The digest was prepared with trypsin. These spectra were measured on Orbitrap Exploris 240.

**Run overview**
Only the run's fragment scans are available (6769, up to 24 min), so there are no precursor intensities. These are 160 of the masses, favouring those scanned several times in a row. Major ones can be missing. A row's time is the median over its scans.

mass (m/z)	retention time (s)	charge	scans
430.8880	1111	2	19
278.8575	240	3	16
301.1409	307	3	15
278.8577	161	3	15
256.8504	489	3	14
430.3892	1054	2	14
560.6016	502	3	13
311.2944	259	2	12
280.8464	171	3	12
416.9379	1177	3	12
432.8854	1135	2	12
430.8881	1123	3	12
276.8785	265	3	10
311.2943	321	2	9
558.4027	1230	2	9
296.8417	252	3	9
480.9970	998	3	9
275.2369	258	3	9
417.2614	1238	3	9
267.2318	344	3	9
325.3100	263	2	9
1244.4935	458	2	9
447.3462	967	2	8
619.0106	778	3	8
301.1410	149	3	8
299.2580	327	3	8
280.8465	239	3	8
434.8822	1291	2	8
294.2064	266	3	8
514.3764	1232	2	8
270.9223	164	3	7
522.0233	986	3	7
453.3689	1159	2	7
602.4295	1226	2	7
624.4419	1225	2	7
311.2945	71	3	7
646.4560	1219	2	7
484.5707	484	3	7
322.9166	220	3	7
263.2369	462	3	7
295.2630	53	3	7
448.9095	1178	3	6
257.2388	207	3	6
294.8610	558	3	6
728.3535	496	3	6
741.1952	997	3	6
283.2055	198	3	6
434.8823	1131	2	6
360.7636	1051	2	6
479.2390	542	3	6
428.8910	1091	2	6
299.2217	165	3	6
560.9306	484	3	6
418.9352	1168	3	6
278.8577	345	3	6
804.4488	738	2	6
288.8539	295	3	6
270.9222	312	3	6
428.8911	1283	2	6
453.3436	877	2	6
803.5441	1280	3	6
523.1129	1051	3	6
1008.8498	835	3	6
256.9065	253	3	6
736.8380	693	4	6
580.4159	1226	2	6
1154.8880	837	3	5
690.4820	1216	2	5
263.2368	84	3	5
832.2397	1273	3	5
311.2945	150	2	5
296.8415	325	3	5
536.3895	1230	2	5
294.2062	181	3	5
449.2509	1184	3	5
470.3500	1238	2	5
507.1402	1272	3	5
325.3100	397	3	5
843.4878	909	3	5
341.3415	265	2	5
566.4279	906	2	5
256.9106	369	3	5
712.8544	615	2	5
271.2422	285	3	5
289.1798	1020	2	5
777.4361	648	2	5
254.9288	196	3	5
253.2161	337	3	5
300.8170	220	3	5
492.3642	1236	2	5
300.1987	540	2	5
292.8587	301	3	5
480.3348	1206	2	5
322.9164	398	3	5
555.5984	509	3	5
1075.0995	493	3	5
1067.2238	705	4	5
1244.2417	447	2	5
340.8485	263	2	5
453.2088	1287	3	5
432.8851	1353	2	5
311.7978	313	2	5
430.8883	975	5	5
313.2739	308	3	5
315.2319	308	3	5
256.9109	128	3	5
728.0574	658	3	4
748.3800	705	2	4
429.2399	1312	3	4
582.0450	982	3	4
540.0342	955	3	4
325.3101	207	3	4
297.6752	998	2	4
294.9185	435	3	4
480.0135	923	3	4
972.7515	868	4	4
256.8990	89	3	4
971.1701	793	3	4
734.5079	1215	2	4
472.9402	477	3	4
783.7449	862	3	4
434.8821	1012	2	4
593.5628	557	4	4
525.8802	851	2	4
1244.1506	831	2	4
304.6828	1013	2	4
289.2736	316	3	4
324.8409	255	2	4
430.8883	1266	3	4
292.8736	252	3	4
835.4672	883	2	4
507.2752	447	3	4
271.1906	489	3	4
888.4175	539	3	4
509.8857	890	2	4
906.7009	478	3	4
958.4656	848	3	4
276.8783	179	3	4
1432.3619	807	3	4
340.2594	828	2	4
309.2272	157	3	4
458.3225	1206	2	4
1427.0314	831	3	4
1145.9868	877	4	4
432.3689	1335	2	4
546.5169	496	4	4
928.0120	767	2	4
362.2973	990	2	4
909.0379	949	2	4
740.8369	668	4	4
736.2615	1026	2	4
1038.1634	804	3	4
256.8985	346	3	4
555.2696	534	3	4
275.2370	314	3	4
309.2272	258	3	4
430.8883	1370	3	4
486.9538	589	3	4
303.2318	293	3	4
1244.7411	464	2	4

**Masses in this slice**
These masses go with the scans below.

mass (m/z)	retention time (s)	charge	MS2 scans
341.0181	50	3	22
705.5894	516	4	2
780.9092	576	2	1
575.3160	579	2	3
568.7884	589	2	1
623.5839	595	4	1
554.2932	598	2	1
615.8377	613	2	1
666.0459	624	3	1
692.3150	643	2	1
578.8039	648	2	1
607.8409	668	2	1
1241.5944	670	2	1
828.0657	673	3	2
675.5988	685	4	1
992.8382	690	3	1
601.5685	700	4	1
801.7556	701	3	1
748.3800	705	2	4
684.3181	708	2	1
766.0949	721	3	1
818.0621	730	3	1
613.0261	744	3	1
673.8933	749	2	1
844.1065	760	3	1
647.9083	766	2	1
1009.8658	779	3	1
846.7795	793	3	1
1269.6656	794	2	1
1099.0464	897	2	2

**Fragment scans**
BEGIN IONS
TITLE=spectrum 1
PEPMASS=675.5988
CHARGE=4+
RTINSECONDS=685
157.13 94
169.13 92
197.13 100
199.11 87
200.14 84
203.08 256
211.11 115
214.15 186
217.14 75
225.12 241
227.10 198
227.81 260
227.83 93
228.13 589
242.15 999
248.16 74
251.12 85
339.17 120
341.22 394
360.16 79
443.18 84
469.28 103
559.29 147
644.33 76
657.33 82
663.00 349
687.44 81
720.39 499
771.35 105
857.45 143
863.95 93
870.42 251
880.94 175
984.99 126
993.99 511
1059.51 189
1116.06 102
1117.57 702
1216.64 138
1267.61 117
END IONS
Top hit: LQVQIMPETDAEKVPYHPFDLTK
Estimated probability: 0.99
Identified fragments:
  169.13 int. VP-CO
  197.13 int. VP
  199.11 int. PE-CO
  200.14 int. QV-CO
  214.15 a(2)
  225.12 b(2)-NH3
  227.10 int. PE
  228.13 int. QV
  242.15 b(2)
  248.16 y(2)
  341.22 b(3)
  360.16 int. PFD
  443.18 int. PETD
  469.28 b(4)
  559.29 y(9) 2+
  663.00 y(17) 3+
  720.39 y(6)
  857.45 y(7)
  880.94 y(15) 2+
  984.99 y(17)-H2O 2+
  993.99 y(17) 2+
  1059.51 y(18) 2+
  1116.06 y(19) 2+
  1117.57 y(9)
  1216.64 y(10)

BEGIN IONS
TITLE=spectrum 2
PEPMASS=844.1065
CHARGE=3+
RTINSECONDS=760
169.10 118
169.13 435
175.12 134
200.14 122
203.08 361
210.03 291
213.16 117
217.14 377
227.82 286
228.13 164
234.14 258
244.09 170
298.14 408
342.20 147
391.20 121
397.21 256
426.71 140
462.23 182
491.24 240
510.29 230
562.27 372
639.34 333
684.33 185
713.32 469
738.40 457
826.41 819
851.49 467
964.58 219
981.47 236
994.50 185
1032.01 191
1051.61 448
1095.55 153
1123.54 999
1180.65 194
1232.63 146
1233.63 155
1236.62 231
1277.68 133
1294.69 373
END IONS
Top hit: AAPDRSDLPAEINESLIVELYSK
Estimated probability: 0.99
Identified fragments:
  169.10 int. AP
  200.14 int. IN-CO
  213.16 int. IV
  228.13 int. IN
  234.14 y(2)
  244.09 int. NE
  298.14 int. PAE
  342.20 int. IVE
  397.21 y(3)
  462.23 b(9) 2+
  510.29 y(4)
  562.27 b(11) 2+
  639.34 y(5)
  684.33 int. PDRSDL
  713.32 b(7)
  738.40 y(6)
  826.41 b(8)
  851.49 y(7)
  964.58 y(8)
  994.50 b(10)
  1051.61 y(9)
  1095.55 a(11)
  1123.54 b(11)
  1180.65 y(10)
  1236.62 b(12)
  1294.69 y(11)

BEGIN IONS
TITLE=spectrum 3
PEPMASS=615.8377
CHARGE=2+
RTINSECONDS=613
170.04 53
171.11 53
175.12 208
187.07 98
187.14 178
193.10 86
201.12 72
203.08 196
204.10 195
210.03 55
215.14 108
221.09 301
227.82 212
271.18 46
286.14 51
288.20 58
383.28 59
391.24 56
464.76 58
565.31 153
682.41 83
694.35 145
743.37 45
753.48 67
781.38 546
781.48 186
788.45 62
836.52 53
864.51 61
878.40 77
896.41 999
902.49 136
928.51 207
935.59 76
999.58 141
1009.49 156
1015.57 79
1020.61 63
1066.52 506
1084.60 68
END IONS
Top hit: LLRPAMVM(ox)VGQ
Estimated probability: 0.99
Identified fragments:
  187.07 y(2)-NH3
  204.10 y(2)
  286.14 y(3)-NH3
  383.28 b(3)
  391.24 b(7) 2+
  464.76 b(8) 2+
  682.41 b(6)
  753.48 a(7)
  781.48 b(7)
  864.51 b(8)-CH4SO
  928.51 b(8)
  1020.61 b(10)-CH4SO
  1084.60 b(10)

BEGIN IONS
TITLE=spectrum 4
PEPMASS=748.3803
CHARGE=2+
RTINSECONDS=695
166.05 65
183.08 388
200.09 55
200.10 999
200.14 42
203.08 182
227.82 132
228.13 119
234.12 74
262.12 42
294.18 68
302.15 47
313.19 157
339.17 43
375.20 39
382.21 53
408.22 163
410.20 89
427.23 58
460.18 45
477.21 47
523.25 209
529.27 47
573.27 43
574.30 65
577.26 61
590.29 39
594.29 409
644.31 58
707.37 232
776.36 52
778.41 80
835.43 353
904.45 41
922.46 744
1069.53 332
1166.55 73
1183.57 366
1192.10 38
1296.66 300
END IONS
Top hit: AQLNFSGAIADNFK
Estimated probability: 0.50
Alternatives: AQINFSGAIADNFK (confidence 0.50)
These differ only by I and L, which have the same mass.
Identified fragments (first sequence):
  183.08 b(2)-NH3
  200.10 b(2)
  200.14 int. LN-CO
  228.13 int. LN
  234.12 int. NF-CO
  262.12 int. NF
  294.18 y(2)
  313.19 b(3)
  375.20 int. LNF
  408.22 y(3)
  410.20 b(4)-NH3
  427.23 b(4)
  523.25 y(4)
  574.30 b(5)
  577.26 y(5)-NH3
  594.29 y(5)
  644.31 b(6)-NH3
  707.37 y(6)
  778.41 y(7)
  835.43 y(8)
  904.45 y(9)-H2O
  922.46 y(9)
  1069.53 y(10)
  1166.55 y(11)-NH3
  1183.57 y(11)
  1296.66 y(12)

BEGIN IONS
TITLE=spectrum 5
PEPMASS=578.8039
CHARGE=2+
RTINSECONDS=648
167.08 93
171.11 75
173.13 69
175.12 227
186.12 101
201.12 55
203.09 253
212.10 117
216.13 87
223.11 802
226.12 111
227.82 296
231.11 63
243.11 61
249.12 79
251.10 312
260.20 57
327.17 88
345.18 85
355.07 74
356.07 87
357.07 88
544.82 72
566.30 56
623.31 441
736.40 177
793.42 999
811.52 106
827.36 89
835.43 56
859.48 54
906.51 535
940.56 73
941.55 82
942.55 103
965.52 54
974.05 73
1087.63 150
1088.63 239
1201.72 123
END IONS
Top hit: SYIGLGYVER
Estimated probability: 0.99
Identified fragments:
  171.11 int. IG
  175.12 y(1)
  223.11 a(2)
  251.10 b(2)
  566.30 y(4)
  623.31 y(5)
  736.40 y(6)
  793.42 y(7)
  835.43 b(8)-H2O
  906.51 y(8)

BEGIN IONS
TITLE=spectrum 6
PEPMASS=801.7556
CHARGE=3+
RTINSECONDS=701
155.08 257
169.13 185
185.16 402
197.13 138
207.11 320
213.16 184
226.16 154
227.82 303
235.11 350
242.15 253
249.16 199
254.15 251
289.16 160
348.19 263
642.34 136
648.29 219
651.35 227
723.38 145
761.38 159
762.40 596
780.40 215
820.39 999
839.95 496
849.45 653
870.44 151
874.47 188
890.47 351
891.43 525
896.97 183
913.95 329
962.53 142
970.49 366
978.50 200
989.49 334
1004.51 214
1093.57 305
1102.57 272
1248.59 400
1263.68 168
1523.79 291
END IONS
Top hit: YITDRQLPDKAIDLIDEAASR
Estimated probability: 0.90
Identified fragments:
  249.16 a(2)
  642.34 b(11)-H2O 2+
  648.29 y(6)
  651.35 b(11) 2+
  761.38 y(7)
  874.47 y(8)
  890.47 b(7)
  970.49 b(8)-NH3
  989.49 y(9)

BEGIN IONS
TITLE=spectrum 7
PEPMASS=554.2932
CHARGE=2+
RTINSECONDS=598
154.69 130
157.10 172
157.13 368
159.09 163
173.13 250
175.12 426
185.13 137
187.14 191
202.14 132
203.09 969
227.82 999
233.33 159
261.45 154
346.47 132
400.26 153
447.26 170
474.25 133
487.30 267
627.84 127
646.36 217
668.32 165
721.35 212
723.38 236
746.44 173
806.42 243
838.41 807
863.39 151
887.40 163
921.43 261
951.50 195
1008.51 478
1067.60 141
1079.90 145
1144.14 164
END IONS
Top hit: VGIDSNALYR
Estimated probability: 0.99
Identified fragments:
  157.10 b(2)
  175.12 y(1)
  723.38 y(6)
  838.41 y(7)
  951.50 y(8)
  1008.51 y(9)

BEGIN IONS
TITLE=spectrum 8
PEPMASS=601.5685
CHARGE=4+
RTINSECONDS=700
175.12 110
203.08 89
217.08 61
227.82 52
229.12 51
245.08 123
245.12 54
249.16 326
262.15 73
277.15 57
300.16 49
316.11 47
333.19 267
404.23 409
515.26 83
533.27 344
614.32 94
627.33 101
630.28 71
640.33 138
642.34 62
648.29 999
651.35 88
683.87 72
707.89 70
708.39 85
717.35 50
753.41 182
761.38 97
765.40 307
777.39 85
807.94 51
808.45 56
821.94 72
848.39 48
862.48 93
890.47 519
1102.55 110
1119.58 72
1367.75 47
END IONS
The same neutral mass as scan 6, in a different charge state and at about the same time. Shared peaks include that scan's b(7), b(11) 2+, y(6) and y(7).
Top hit: YITDRQLPDKAIDLIDEAASR
Estimated probability: 0.99
Identified fragments:
  175.12 y(1)
  217.08 int. TD
  229.12 int. ID
  245.08 int. DE
  245.12 y(2)-NH3
  249.16 a(2)
  262.15 y(2)
  277.15 b(2)
  300.16 int. AID
  316.11 int. DEA
  333.19 y(3)
  404.23 y(4)
  515.26 y(5)-H2O
  533.27 y(5)
  630.28 y(6)-H2O
  640.33 int. PDKAID
  642.34 b(11)-H2O 2+
  648.29 y(6)
  651.35 b(11) 2+
  707.89 b(12) 2+
  708.39 b(12) 2+ M+1
  761.38 y(7)
  765.40 b(13) 2+
  777.39 b(6)
  821.94 b(14) 2+
  862.48 a(7)
  890.47 b(7)
  1102.55 b(9)

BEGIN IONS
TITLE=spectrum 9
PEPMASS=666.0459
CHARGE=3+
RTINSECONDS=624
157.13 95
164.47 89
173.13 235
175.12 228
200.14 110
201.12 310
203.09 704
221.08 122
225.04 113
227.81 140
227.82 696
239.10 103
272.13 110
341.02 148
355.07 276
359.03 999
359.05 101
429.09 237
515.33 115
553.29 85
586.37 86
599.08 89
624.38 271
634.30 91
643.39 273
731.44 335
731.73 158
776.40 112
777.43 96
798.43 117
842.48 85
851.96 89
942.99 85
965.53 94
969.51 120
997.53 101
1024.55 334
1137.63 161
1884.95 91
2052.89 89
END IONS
Top hit: RPLSAVIGDDLQPVYKPK
Estimated probability: 0.60
Identified fragments:
  175.12 b(3)-H2O 2+
  624.38 b(6)
  731.44 y(6)
  842.48 y(7)-NH3
  1024.55 b(10)
  1137.63 b(11)

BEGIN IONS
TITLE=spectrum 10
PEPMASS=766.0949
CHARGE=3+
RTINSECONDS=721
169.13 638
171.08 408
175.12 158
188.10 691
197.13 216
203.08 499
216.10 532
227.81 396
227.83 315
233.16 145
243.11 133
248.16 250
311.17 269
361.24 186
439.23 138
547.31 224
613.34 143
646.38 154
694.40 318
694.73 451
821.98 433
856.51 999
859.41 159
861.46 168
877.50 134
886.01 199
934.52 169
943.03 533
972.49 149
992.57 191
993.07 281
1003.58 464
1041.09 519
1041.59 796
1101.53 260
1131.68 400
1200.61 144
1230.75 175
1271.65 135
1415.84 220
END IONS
Top hit: NTPVNQGGIGQVKFPLVADLTK
Estimated probability: 0.99
Identified fragments:
  169.13 int. PV-CO
  188.10 a(2)
  197.13 int. PV
  216.10 b(2)
  243.11 int. NQ
  248.16 y(2)
  311.17 int. PVN
  361.24 y(3)
  439.23 int. PVNQ
  547.31 y(5)
  646.38 y(6)
  694.40 y(20) 3+
  694.73 y(20) 3+ M+1
  821.98 y(16) 2+
  856.51 y(8)
  877.50 y(17)-NH3 2+
  886.01 y(17) 2+
  934.52 y(18)-NH3 2+
  943.03 y(18) 2+
  992.57 y(19) 2+
  993.07 y(19) 2+ M+1
  1003.58 y(9)
  1041.09 y(20) 2+
  1041.59 y(20) 2+ M+1
  1131.68 y(10)
  1230.75 y(11)
  1415.84 y(13)

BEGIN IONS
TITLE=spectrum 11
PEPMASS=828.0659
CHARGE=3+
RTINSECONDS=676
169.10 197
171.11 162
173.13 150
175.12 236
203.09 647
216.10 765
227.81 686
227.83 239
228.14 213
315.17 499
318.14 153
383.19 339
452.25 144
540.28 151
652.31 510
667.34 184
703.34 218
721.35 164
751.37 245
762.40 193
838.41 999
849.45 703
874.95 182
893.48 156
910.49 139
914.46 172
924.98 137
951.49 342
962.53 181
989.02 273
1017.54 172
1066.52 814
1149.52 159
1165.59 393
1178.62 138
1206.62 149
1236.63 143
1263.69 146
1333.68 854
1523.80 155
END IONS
Top hit: SQVFSTAADNQPAVDISVYQGER
Estimated probability: 0.99
Identified fragments:
  169.10 int. PA
  171.11 int. AV
  175.12 y(1)
  216.10 b(2)
  228.14 int. QV
  315.17 b(3)
  318.14 y(5)-NH3 2+
  383.19 int. PAVD
  652.31 y(5)
  667.34 y(12) 2+
  703.34 b(7)-H2O
  721.35 b(7)
  751.37 y(6)
  838.41 y(7)
  951.49 y(8)
  1066.52 y(9)
  1149.52 b(11)
  1165.59 y(10)
  1236.63 y(11)
  1333.68 y(12)

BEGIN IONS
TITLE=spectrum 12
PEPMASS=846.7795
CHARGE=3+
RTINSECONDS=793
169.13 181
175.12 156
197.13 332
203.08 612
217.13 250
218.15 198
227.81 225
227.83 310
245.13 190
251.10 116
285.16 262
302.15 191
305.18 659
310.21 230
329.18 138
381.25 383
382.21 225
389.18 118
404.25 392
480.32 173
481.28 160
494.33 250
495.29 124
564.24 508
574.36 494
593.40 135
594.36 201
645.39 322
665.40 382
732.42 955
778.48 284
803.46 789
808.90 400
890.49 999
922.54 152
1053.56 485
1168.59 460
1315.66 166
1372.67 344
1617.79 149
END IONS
Top hit: VGQPVLAIGSPFGFDYSASAGIVSAK
Estimated probability: 0.99
Identified fragments:
  169.13 int. PV-CO
  197.13 int. PV
  217.13 int. PF-CO
  218.15 y(2)
  245.13 int. PF
  251.10 int. YS
  285.16 b(3)
  302.15 int. PFG
  305.18 y(3)
  310.21 int. PVL
  329.18 int. AIGS
  381.25 int. PVLA
  382.21 b(4)
  389.18 int. GSPF
  404.25 y(4)
  481.28 b(5)
  494.33 int. PVLAI
  564.24 int. PFGFD
  574.36 y(6)
  594.36 b(6)
  645.39 y(7)
  665.40 b(7)
  732.42 y(8)
  778.48 b(8)
  803.46 y(9)
  808.90 y(16) 2+
  890.49 y(10)
  922.54 b(10)
  1053.56 y(11)
  1168.59 y(12)
  1315.66 y(13)
  1372.67 y(14)

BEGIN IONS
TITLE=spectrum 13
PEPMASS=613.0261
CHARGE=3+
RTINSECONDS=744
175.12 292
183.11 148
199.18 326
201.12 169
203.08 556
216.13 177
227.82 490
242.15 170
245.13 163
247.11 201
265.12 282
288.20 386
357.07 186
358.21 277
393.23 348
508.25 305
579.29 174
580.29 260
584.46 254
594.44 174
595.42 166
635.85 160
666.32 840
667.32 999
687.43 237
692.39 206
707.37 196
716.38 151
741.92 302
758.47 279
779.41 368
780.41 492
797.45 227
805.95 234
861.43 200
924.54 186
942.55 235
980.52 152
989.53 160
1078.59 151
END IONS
Top hit: LLQVLDLALANNRDLR
Estimated probability: 0.90
Identified fragments:
  175.12 y(1)
  199.18 a(2)
  288.20 y(2)
  635.85 y(11) 2+
  692.39 y(12) 2+
  741.92 y(13) 2+
  797.45 y(14)-NH3 2+
  805.95 y(14) 2+
Likely interfering peptide: SKPFLIAPSILSADFAR, charge 3, m/z 611.68; its peaks: b(2) 216.13, y(3) 393.23, y(4) 508.25, y(5) 579.29, y(6) 666.32, y(7) 779.41

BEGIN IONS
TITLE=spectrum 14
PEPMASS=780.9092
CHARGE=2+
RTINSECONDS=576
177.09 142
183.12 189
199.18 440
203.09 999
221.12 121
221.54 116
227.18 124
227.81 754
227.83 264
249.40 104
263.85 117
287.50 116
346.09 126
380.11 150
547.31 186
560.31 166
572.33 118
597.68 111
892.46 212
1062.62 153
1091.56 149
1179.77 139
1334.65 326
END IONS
Top hit: LIDQSSQEIVETAK
Estimated probability: 0.60
Identified fragments:
  199.18 a(2)
  227.18 b(2)
  547.31 y(5)
  1091.56 y(10)
  1334.65 y(12)

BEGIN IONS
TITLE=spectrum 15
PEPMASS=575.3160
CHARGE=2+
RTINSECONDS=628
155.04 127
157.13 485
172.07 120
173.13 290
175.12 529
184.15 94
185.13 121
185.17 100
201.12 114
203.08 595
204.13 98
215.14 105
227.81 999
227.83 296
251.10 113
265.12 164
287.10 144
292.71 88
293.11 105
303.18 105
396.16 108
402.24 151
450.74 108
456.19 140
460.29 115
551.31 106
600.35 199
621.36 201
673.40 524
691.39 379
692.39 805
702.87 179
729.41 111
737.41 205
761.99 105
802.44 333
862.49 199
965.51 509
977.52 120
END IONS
Top hit: AIYEGTLNLR
Estimated probability: 0.99
Identified fragments:
  157.13 a(2)
  175.12 y(1)
  185.13 b(2)
  402.24 y(3)
  673.40 y(6)
  802.44 y(7)
  965.51 y(8)

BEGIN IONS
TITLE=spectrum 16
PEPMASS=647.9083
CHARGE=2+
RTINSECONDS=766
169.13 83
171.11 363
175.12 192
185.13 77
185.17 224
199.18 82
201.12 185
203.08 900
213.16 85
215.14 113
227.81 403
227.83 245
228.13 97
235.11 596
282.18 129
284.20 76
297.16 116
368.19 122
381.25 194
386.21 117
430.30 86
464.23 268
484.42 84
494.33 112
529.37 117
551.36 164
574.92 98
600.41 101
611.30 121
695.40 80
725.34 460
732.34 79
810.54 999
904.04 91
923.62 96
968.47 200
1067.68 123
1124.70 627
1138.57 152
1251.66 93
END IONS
Top hit: AVGGSLPLAVLGIK
Estimated probability: 0.99
Identified fragments:
  171.11 b(2)
  228.13 b(3)
  282.18 int. PLA
  284.20 int. LAV
  381.25 int. PLAV
  430.30 y(4)
  494.33 int. PLAVL
  529.37 y(5)
  551.36 int. PLAVLG
  600.41 y(6)
  695.40 b(8)
  810.54 y(8)
  923.62 y(9)
  1067.68 y(11)
  1124.70 y(12)

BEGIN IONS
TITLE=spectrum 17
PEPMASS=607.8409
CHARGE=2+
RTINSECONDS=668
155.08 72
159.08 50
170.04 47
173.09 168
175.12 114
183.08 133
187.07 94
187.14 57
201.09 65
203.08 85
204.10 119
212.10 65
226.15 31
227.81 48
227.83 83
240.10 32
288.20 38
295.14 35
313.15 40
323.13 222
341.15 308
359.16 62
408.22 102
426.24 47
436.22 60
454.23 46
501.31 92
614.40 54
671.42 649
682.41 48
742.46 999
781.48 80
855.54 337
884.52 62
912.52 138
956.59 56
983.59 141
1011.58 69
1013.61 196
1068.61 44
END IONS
Against scan 3, the neutral mass is about 15.99 Da lighter. Shared peaks include scan 3's b(6), b(7) and y(2). Moved by the same mass: scan 3's b(8) to 912.52, b(10) to 1068.61.
Top hit: LLRPAMVMVGQ
Estimated probability: 0.90
Identified fragments:
  187.07 y(2)-NH3
  204.10 y(2)
  682.41 b(6)
  781.48 b(7)
  884.52 a(8)
  912.52 b(8)
  983.59 a(9)
  1011.58 b(9)
  1068.61 b(10)

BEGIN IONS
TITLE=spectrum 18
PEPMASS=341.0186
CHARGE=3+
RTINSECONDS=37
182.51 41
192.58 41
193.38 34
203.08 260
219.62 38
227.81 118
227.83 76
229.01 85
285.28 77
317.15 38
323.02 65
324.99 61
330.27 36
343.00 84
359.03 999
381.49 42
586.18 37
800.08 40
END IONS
Top hit: none found

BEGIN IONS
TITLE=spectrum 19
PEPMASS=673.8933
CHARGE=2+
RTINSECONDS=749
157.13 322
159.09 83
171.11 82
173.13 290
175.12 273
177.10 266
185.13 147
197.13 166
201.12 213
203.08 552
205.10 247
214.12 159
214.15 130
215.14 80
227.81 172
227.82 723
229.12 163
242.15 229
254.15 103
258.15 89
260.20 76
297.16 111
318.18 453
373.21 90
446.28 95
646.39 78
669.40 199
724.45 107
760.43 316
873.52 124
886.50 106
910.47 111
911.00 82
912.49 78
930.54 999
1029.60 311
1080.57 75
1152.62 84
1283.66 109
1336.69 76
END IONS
Top hit: GFLVGINSAILSR
Estimated probability: 0.99
Identified fragments:
  175.12 y(1)
  177.10 a(2)
  205.10 b(2)
  318.18 b(3)
  646.39 y(6)
  760.43 y(7)
  873.52 y(8)
  930.54 y(9)
  1029.60 y(10)

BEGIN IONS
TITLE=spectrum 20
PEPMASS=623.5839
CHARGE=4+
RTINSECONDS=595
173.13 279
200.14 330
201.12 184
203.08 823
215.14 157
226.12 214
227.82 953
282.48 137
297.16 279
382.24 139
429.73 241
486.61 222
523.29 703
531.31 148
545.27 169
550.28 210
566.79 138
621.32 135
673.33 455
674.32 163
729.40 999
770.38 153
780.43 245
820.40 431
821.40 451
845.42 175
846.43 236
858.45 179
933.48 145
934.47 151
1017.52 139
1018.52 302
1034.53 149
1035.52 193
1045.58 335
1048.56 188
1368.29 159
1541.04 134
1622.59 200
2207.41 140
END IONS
Top hit: TRTANEFLTPQAIKVEAASGTSAK
Estimated probability: 0.90
Identified fragments:
  200.14 y(2)-H2O
  201.12 y(2)-NH3
  297.16 int. PQA
  486.61 y(15) 3+
  550.28 y(6)
  621.32 y(7)
  673.33 b(6)
  729.40 y(15) 2+
  820.40 b(7)
  821.40 y(9)
  933.48 b(8)
  1034.53 b(9)
  1048.56 y(11)

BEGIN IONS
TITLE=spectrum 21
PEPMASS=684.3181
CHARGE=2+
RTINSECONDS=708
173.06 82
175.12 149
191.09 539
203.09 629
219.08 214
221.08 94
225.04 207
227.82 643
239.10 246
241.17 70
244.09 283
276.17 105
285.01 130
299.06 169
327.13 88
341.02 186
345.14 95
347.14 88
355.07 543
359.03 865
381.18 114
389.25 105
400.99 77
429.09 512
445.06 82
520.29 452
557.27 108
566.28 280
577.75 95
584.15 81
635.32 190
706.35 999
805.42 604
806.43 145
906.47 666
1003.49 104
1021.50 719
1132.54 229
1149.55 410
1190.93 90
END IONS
Top hit: SMQDTVADMLTR
Estimated probability: 0.99
Identified fragments:
  175.12 y(1)
  191.09 a(2)
  219.08 b(2)
  244.09 int. QD
  276.17 y(2)
  327.13 int. QDT-H2O
  345.14 int. QDT
  347.14 b(3)
  389.25 y(3)
  520.29 y(4)
  566.28 y(10)-H2O 2+
  635.32 y(5)
  706.35 y(6)
  805.42 y(7)
  906.47 y(8)
  1003.49 y(9)-H2O
  1021.50 y(9)
  1149.55 y(10)

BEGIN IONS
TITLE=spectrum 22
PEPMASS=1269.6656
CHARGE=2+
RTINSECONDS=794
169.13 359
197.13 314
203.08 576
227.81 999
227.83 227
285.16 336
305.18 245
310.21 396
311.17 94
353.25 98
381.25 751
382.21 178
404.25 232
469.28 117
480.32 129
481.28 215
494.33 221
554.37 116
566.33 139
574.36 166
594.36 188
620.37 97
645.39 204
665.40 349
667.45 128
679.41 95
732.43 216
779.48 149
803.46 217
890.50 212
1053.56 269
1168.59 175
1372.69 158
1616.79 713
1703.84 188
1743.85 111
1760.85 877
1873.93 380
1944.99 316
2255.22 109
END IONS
Same neutral mass as scan 12, at another charge and at about the same time. The peaks in common include that scan's y(6), y(7), y(8), y(9), y(10), y(11), y(12) and y(14).
Top hit: VGQPVLAIGSPFGFDYSASAGIVSAK
Estimated probability: 0.99
Identified fragments:
  169.13 int. PV-CO
  197.13 int. PV
  285.16 b(3)
  305.18 y(3)
  310.21 int. PVL
  381.25 int. PVLA
  382.21 b(4)
  404.25 y(4)
  481.28 b(5)
  494.33 int. PVLAI
  574.36 y(6)
  594.36 b(6)
  645.39 y(7)
  665.40 b(7)
  732.43 y(8)
  803.46 y(9)
  890.50 y(10)
  1053.56 y(11)
  1168.59 y(12)
  1372.69 y(14)
  1616.79 y(16)
  1703.84 y(17)
  1760.85 y(18)
  1873.93 y(19)
  1944.99 y(20)

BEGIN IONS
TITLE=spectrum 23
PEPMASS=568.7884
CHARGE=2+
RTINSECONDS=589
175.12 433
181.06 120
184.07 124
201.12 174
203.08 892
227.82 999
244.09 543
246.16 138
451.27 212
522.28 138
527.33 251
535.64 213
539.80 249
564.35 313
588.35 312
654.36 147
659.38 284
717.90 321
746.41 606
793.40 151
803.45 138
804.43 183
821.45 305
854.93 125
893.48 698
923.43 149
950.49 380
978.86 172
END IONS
Top hit: DQFSATVGVGR
Estimated probability: 0.99
Identified fragments:
  175.12 y(1)
  244.09 b(2)
  588.35 y(6)
  659.38 y(7)
  746.41 y(8)
  893.48 y(9)

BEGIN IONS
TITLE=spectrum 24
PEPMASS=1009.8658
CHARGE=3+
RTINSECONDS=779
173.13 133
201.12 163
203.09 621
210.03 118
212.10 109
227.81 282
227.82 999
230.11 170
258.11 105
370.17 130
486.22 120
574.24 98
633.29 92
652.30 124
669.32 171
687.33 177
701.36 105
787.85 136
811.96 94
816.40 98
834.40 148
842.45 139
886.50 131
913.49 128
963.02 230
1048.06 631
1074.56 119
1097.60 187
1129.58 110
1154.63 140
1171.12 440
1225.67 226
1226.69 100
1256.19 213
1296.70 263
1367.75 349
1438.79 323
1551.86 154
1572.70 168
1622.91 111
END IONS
Top hit: SATQEGIFVGISSGAALAAAAQLAARPENAGK
Estimated probability: 0.90
Identified fragments:
  173.13 int. IS-CO
  201.12 int. IS
  212.10 int. TQ-H2O
  230.11 int. TQ
  258.11 int. QE
  370.17 b(4)-H2O
  574.24 b(6)
  669.32 b(7)-H2O
  687.33 b(7)
  811.96 y(17) 2+
  816.40 b(8)-H2O
  834.40 b(8)
  842.45 y(8)
  913.49 y(9)
  963.02 y(21) 2+
  1048.06 y(23) 2+
  1097.60 y(24) 2+
  1154.63 y(11)
  1171.12 y(25) 2+
  1225.67 y(12)
  1256.19 y(27) 2+
  1296.70 y(13)
  1367.75 y(14)
  1438.79 y(15)
  1551.86 y(16)
  1622.91 y(17)

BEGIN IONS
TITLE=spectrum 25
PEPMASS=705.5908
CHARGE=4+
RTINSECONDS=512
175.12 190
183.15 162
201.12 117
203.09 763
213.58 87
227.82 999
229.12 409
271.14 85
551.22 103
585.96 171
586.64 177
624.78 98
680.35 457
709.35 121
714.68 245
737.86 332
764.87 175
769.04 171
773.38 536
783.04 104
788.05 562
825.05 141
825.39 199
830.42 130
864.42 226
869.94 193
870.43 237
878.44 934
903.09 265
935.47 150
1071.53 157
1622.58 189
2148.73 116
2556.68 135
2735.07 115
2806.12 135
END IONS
Top hit: IDTQGYGSQNPIADNSTAAGREQNRR
Estimated probability: 0.90
Identified fragments:
  175.12 y(1)
  201.12 a(2)
  229.12 b(2)
  585.96 y(16) 3+
  680.35 y(12) 2+
  714.68 y(20) 3+
  737.86 y(13) 2+
  764.87 y(14)-NH3 2+
  769.04 y(21) 3+
  773.38 y(14) 2+
  788.05 y(22) 3+
  864.42 y(24) 3+
  869.94 y(16)-NH3 2+
  870.43 y(16)-NH3 2+ M+1
  878.44 y(16) 2+
  935.47 y(17) 2+
  1071.53 y(20) 2+

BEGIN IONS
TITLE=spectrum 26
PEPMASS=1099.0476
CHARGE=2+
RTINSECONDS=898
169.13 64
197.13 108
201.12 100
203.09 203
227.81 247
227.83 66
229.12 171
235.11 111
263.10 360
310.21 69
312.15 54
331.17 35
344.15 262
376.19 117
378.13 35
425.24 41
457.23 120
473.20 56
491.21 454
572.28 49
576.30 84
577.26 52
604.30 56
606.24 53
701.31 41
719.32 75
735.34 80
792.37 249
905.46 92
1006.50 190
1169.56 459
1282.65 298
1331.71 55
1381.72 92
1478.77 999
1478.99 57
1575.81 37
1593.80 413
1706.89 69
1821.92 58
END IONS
Top hit: FDLDIDPVIYTLGYSYRF
Estimated probability: 0.99
Identified fragments:
  169.13 int. PV-CO
  197.13 int. PV
  201.12 int. DL-CO
  229.12 int. DL
  235.11 a(2)
  263.10 b(2)
  310.21 int. PVI
  312.15 int. DPV
  344.15 int. DLD
  376.19 b(3)
  425.24 int. IDPV
  457.23 int. DLDI
  473.20 b(4)-H2O
  491.21 b(4)
  572.28 y(4)
  576.30 a(5)
  604.30 b(5)
  701.31 b(6)-H2O
  719.32 b(6)
  735.34 y(5)
  792.37 y(6)
  905.46 y(7)
  1006.50 y(8)
  1169.56 y(9)
  1282.65 y(10)
  1381.72 y(11)
  1478.77 y(12)
  1593.80 y(13)
  1706.89 y(14)
  1821.92 y(15)

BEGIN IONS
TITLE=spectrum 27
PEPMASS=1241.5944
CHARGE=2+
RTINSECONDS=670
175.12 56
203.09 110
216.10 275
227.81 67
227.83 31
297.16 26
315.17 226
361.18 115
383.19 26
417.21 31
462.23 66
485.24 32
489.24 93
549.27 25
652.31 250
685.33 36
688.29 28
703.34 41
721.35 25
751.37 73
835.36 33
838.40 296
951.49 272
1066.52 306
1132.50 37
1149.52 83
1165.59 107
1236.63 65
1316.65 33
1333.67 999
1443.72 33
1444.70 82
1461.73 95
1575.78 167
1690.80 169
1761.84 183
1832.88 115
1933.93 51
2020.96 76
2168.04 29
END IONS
The same neutral mass as scan 11, at another charge and at about the same time. The peaks in common include that scan's y(5), y(6), y(7), y(8), y(9), y(10), y(11) and y(12).
Top hit: SQVFSTAADNQPAVDISVYQGER
Estimated probability: 0.99
Identified fragments:
  175.12 y(1)
  216.10 b(2)
  297.16 b(3)-H2O
  315.17 b(3)
  361.18 y(3)
  383.19 int. PAVD
  462.23 b(4)
  489.24 y(4)
  549.27 b(5)
  652.31 y(5)
  703.34 b(7)-H2O
  721.35 b(7)
  751.37 y(6)
  838.40 y(7)
  951.49 y(8)
  1066.52 y(9)
  1149.52 b(11)
  1165.59 y(10)
  1236.63 y(11)
  1316.65 y(12)-NH3
  1333.67 y(12)
  1443.72 y(13)-H2O
  1444.70 y(13)-NH3
  1461.73 y(13)
  1575.78 y(14)
  1690.80 y(15)
  1761.84 y(16)
  1832.88 y(17)
  1933.93 y(18)
  2020.96 y(19)
  2168.04 y(20)

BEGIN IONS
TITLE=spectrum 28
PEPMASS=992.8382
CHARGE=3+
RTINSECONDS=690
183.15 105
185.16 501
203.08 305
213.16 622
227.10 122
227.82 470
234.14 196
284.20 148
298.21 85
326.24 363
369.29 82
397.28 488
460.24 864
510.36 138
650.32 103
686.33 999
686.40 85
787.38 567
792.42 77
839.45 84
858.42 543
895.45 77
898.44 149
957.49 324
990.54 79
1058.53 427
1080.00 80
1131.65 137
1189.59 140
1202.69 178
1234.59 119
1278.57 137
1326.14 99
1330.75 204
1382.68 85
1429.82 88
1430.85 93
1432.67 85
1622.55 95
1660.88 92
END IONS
Top hit: IVLAIGNVDHVAQVDDQMTVATPEPESK
Estimated probability: 0.99
Identified fragments:
  185.16 a(2)
  213.16 b(2)
  227.10 int. PE
  234.14 y(2)
  284.20 int. VLA
  298.21 int. LAI
  326.24 b(3)
  369.29 a(4)
  397.28 b(4)
  460.24 y(4)
  510.36 b(5)
  650.32 y(12)-H2O 2+
  686.33 y(6)
  787.38 y(7)
  858.42 y(8)
  957.49 y(9)
  1058.53 y(10)
  1131.65 b(11)
  1189.59 y(11)
  1202.69 b(12)
  1326.14 y(25) 2+
  1330.75 b(13)
  1382.68 y(26) 2+
  1429.82 b(14)
  1432.67 y(13)

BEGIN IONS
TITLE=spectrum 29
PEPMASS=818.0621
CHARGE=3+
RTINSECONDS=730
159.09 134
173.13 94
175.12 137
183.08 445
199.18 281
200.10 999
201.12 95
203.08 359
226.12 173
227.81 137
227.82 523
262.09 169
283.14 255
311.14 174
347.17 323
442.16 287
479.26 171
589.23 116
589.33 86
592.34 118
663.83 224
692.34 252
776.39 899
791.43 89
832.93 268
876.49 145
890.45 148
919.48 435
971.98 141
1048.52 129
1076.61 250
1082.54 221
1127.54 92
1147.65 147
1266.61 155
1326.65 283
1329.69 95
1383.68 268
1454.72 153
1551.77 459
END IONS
Top hit: AQFYYDLPAGPFYGFNRPNSK
Estimated probability: 0.99
Identified fragments:
  183.08 b(2)-NH3
  200.10 b(2)
  226.12 int. PAG
  283.14 int. FY-CO
  311.14 int. FY
  347.17 b(3)
  442.16 int. YYD
  589.23 int. FYYD
  663.83 y(11) 2+
  692.34 y(12) 2+
  776.39 y(14) 2+
  832.93 y(15) 2+
  890.45 y(16) 2+
  919.48 y(8)
  971.98 y(17) 2+
  1082.54 y(9)
  1326.65 y(11)
  1383.68 y(12)
  1454.72 y(13)
  1551.77 y(14)

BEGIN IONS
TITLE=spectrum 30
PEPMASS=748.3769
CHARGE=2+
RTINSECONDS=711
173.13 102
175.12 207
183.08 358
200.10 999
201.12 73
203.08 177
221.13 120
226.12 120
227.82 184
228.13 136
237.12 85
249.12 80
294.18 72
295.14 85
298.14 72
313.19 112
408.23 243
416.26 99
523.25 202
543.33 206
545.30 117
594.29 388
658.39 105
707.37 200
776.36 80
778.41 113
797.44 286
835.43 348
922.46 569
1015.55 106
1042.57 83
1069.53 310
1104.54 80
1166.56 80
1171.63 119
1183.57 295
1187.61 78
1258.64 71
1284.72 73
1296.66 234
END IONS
Top hit: AQLNFSGAIADNFK
Estimated probability: 0.45
Alternatives: AQINFSGAIADNFK (confidence 0.45)
These differ only by I and L, which have the same mass.
Identified fragments (first sequence):
  183.08 b(2)-NH3
  200.10 b(2)
  228.13 int. LN
  294.18 y(2)
  313.19 b(3)
  408.23 y(3)
  523.25 y(4)
  594.29 y(5)
  707.37 y(6)
  778.41 y(7)
  835.43 y(8)
  922.46 y(9)
  1069.53 y(10)
  1183.57 y(11)
  1296.66 y(12)

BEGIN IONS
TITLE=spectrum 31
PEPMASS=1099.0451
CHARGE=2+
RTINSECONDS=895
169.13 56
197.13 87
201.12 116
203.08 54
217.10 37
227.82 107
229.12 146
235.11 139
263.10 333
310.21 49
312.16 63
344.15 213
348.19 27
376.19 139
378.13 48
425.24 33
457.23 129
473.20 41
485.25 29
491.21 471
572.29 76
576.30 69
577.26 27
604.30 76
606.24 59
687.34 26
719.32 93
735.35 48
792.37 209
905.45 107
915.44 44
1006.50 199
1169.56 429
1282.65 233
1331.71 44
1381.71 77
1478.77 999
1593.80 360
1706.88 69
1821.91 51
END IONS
Same precursor as scan 26 and at about the same time. The peaks in common include that scan's y(8), y(9), y(10), y(11), y(12), y(13), y(14) and y(15).
Top hit: FDLDIDPVIYTLGYSYRF
Estimated probability: 0.99
Identified fragments:
  169.13 int. PV-CO
  197.13 int. PV
  201.12 int. DL-CO
  229.12 int. DL
  235.11 a(2)
  263.10 b(2)
  310.21 int. PVI
  312.16 int. DPV
  344.15 int. DLD
  348.19 a(3)
  376.19 b(3)
  425.24 int. IDPV
  457.23 int. DLDI
  473.20 b(4)-H2O
  485.25 y(3)
  491.21 b(4)
  572.29 y(4)
  576.30 a(5)
  604.30 b(5)
  719.32 b(6)
  735.35 y(5)
  792.37 y(6)
  905.45 y(7)
  915.44 b(8)
  1006.50 y(8)
  1169.56 y(9)
  1282.65 y(10)
  1381.71 y(11)
  1478.77 y(12)
  1593.80 y(13)
  1706.88 y(14)
  1821.91 y(15)

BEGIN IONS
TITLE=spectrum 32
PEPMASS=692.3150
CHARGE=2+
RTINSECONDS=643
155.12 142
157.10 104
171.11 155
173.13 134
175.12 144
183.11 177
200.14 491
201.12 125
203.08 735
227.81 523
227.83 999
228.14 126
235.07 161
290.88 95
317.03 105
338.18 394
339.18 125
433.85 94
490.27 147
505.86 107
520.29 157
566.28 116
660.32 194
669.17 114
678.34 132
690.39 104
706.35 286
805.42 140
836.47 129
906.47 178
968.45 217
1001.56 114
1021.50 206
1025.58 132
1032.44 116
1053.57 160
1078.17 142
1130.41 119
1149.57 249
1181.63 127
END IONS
Against scan 21, the neutral mass is about 15.99 Da heavier. The peaks in common include that scan's y(1), y(4), y(6), y(7), y(8) and y(9). Shifted by that mass: scan 21's b(2) to 235.07.
Top hit: SM(ox)QDTVADMLTR
Estimated probability: 0.99
Identified fragments:
  175.12 y(1)
  235.07 b(2)
  520.29 y(4)
  566.28 y(10)-H2O 2+
  660.32 parent-CH4SO 2+
  706.35 y(6)
  805.42 y(7)
  906.47 y(8)
  1021.50 y(9)

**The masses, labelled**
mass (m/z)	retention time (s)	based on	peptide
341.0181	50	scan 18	unknown
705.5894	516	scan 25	IDTQGYGSQNPIADNSTAAGREQNRR
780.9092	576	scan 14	LIDQSSQEIVETAK (uncertain)
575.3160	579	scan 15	AIYEGTLNLR
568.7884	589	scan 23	DQFSATVGVGR
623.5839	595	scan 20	TRTANEFLTPQAIKVEAASGTSAK
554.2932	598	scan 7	VGIDSNALYR
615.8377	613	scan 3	LLRPAMVM(ox)VGQ
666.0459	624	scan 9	RPLSAVIGDDLQPVYKPK (uncertain)
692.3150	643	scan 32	SM(ox)QDTVADMLTR
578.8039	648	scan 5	SYIGLGYVER
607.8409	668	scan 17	LLRPAMVMVGQ
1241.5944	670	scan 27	SQVFSTAADNQPAVDISVYQGER
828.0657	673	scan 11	SQVFSTAADNQPAVDISVYQGER
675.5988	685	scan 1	LQVQIMPETDAEKVPYHPFDLTK
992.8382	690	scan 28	IVLAIGNVDHVAQVDDQMTVATPEPESK
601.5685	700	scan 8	YITDRQLPDKAIDLIDEAASR
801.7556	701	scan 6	YITDRQLPDKAIDLIDEAASR
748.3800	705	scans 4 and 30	AQLNFSGAIADNFK (I or L uncertain)
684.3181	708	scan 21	SMQDTVADMLTR
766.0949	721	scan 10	NTPVNQGGIGQVKFPLVADLTK
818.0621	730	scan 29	AQFYYDLPAGPFYGFNRPNSK
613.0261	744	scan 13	LLQVLDLALANNRDLR
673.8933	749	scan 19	GFLVGINSAILSR
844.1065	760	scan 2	AAPDRSDLPAEINESLIVELYSK
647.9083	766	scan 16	AVGGSLPLAVLGIK
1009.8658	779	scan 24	SATQEGIFVGISSGAALAAAAQLAARPENAGK
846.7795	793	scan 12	VGQPVLAIGSPFGFDYSASAGIVSAK
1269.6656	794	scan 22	VGQPVLAIGSPFGFDYSASAGIVSAK
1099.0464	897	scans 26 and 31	FDLDIDPVIYTLGYSYRF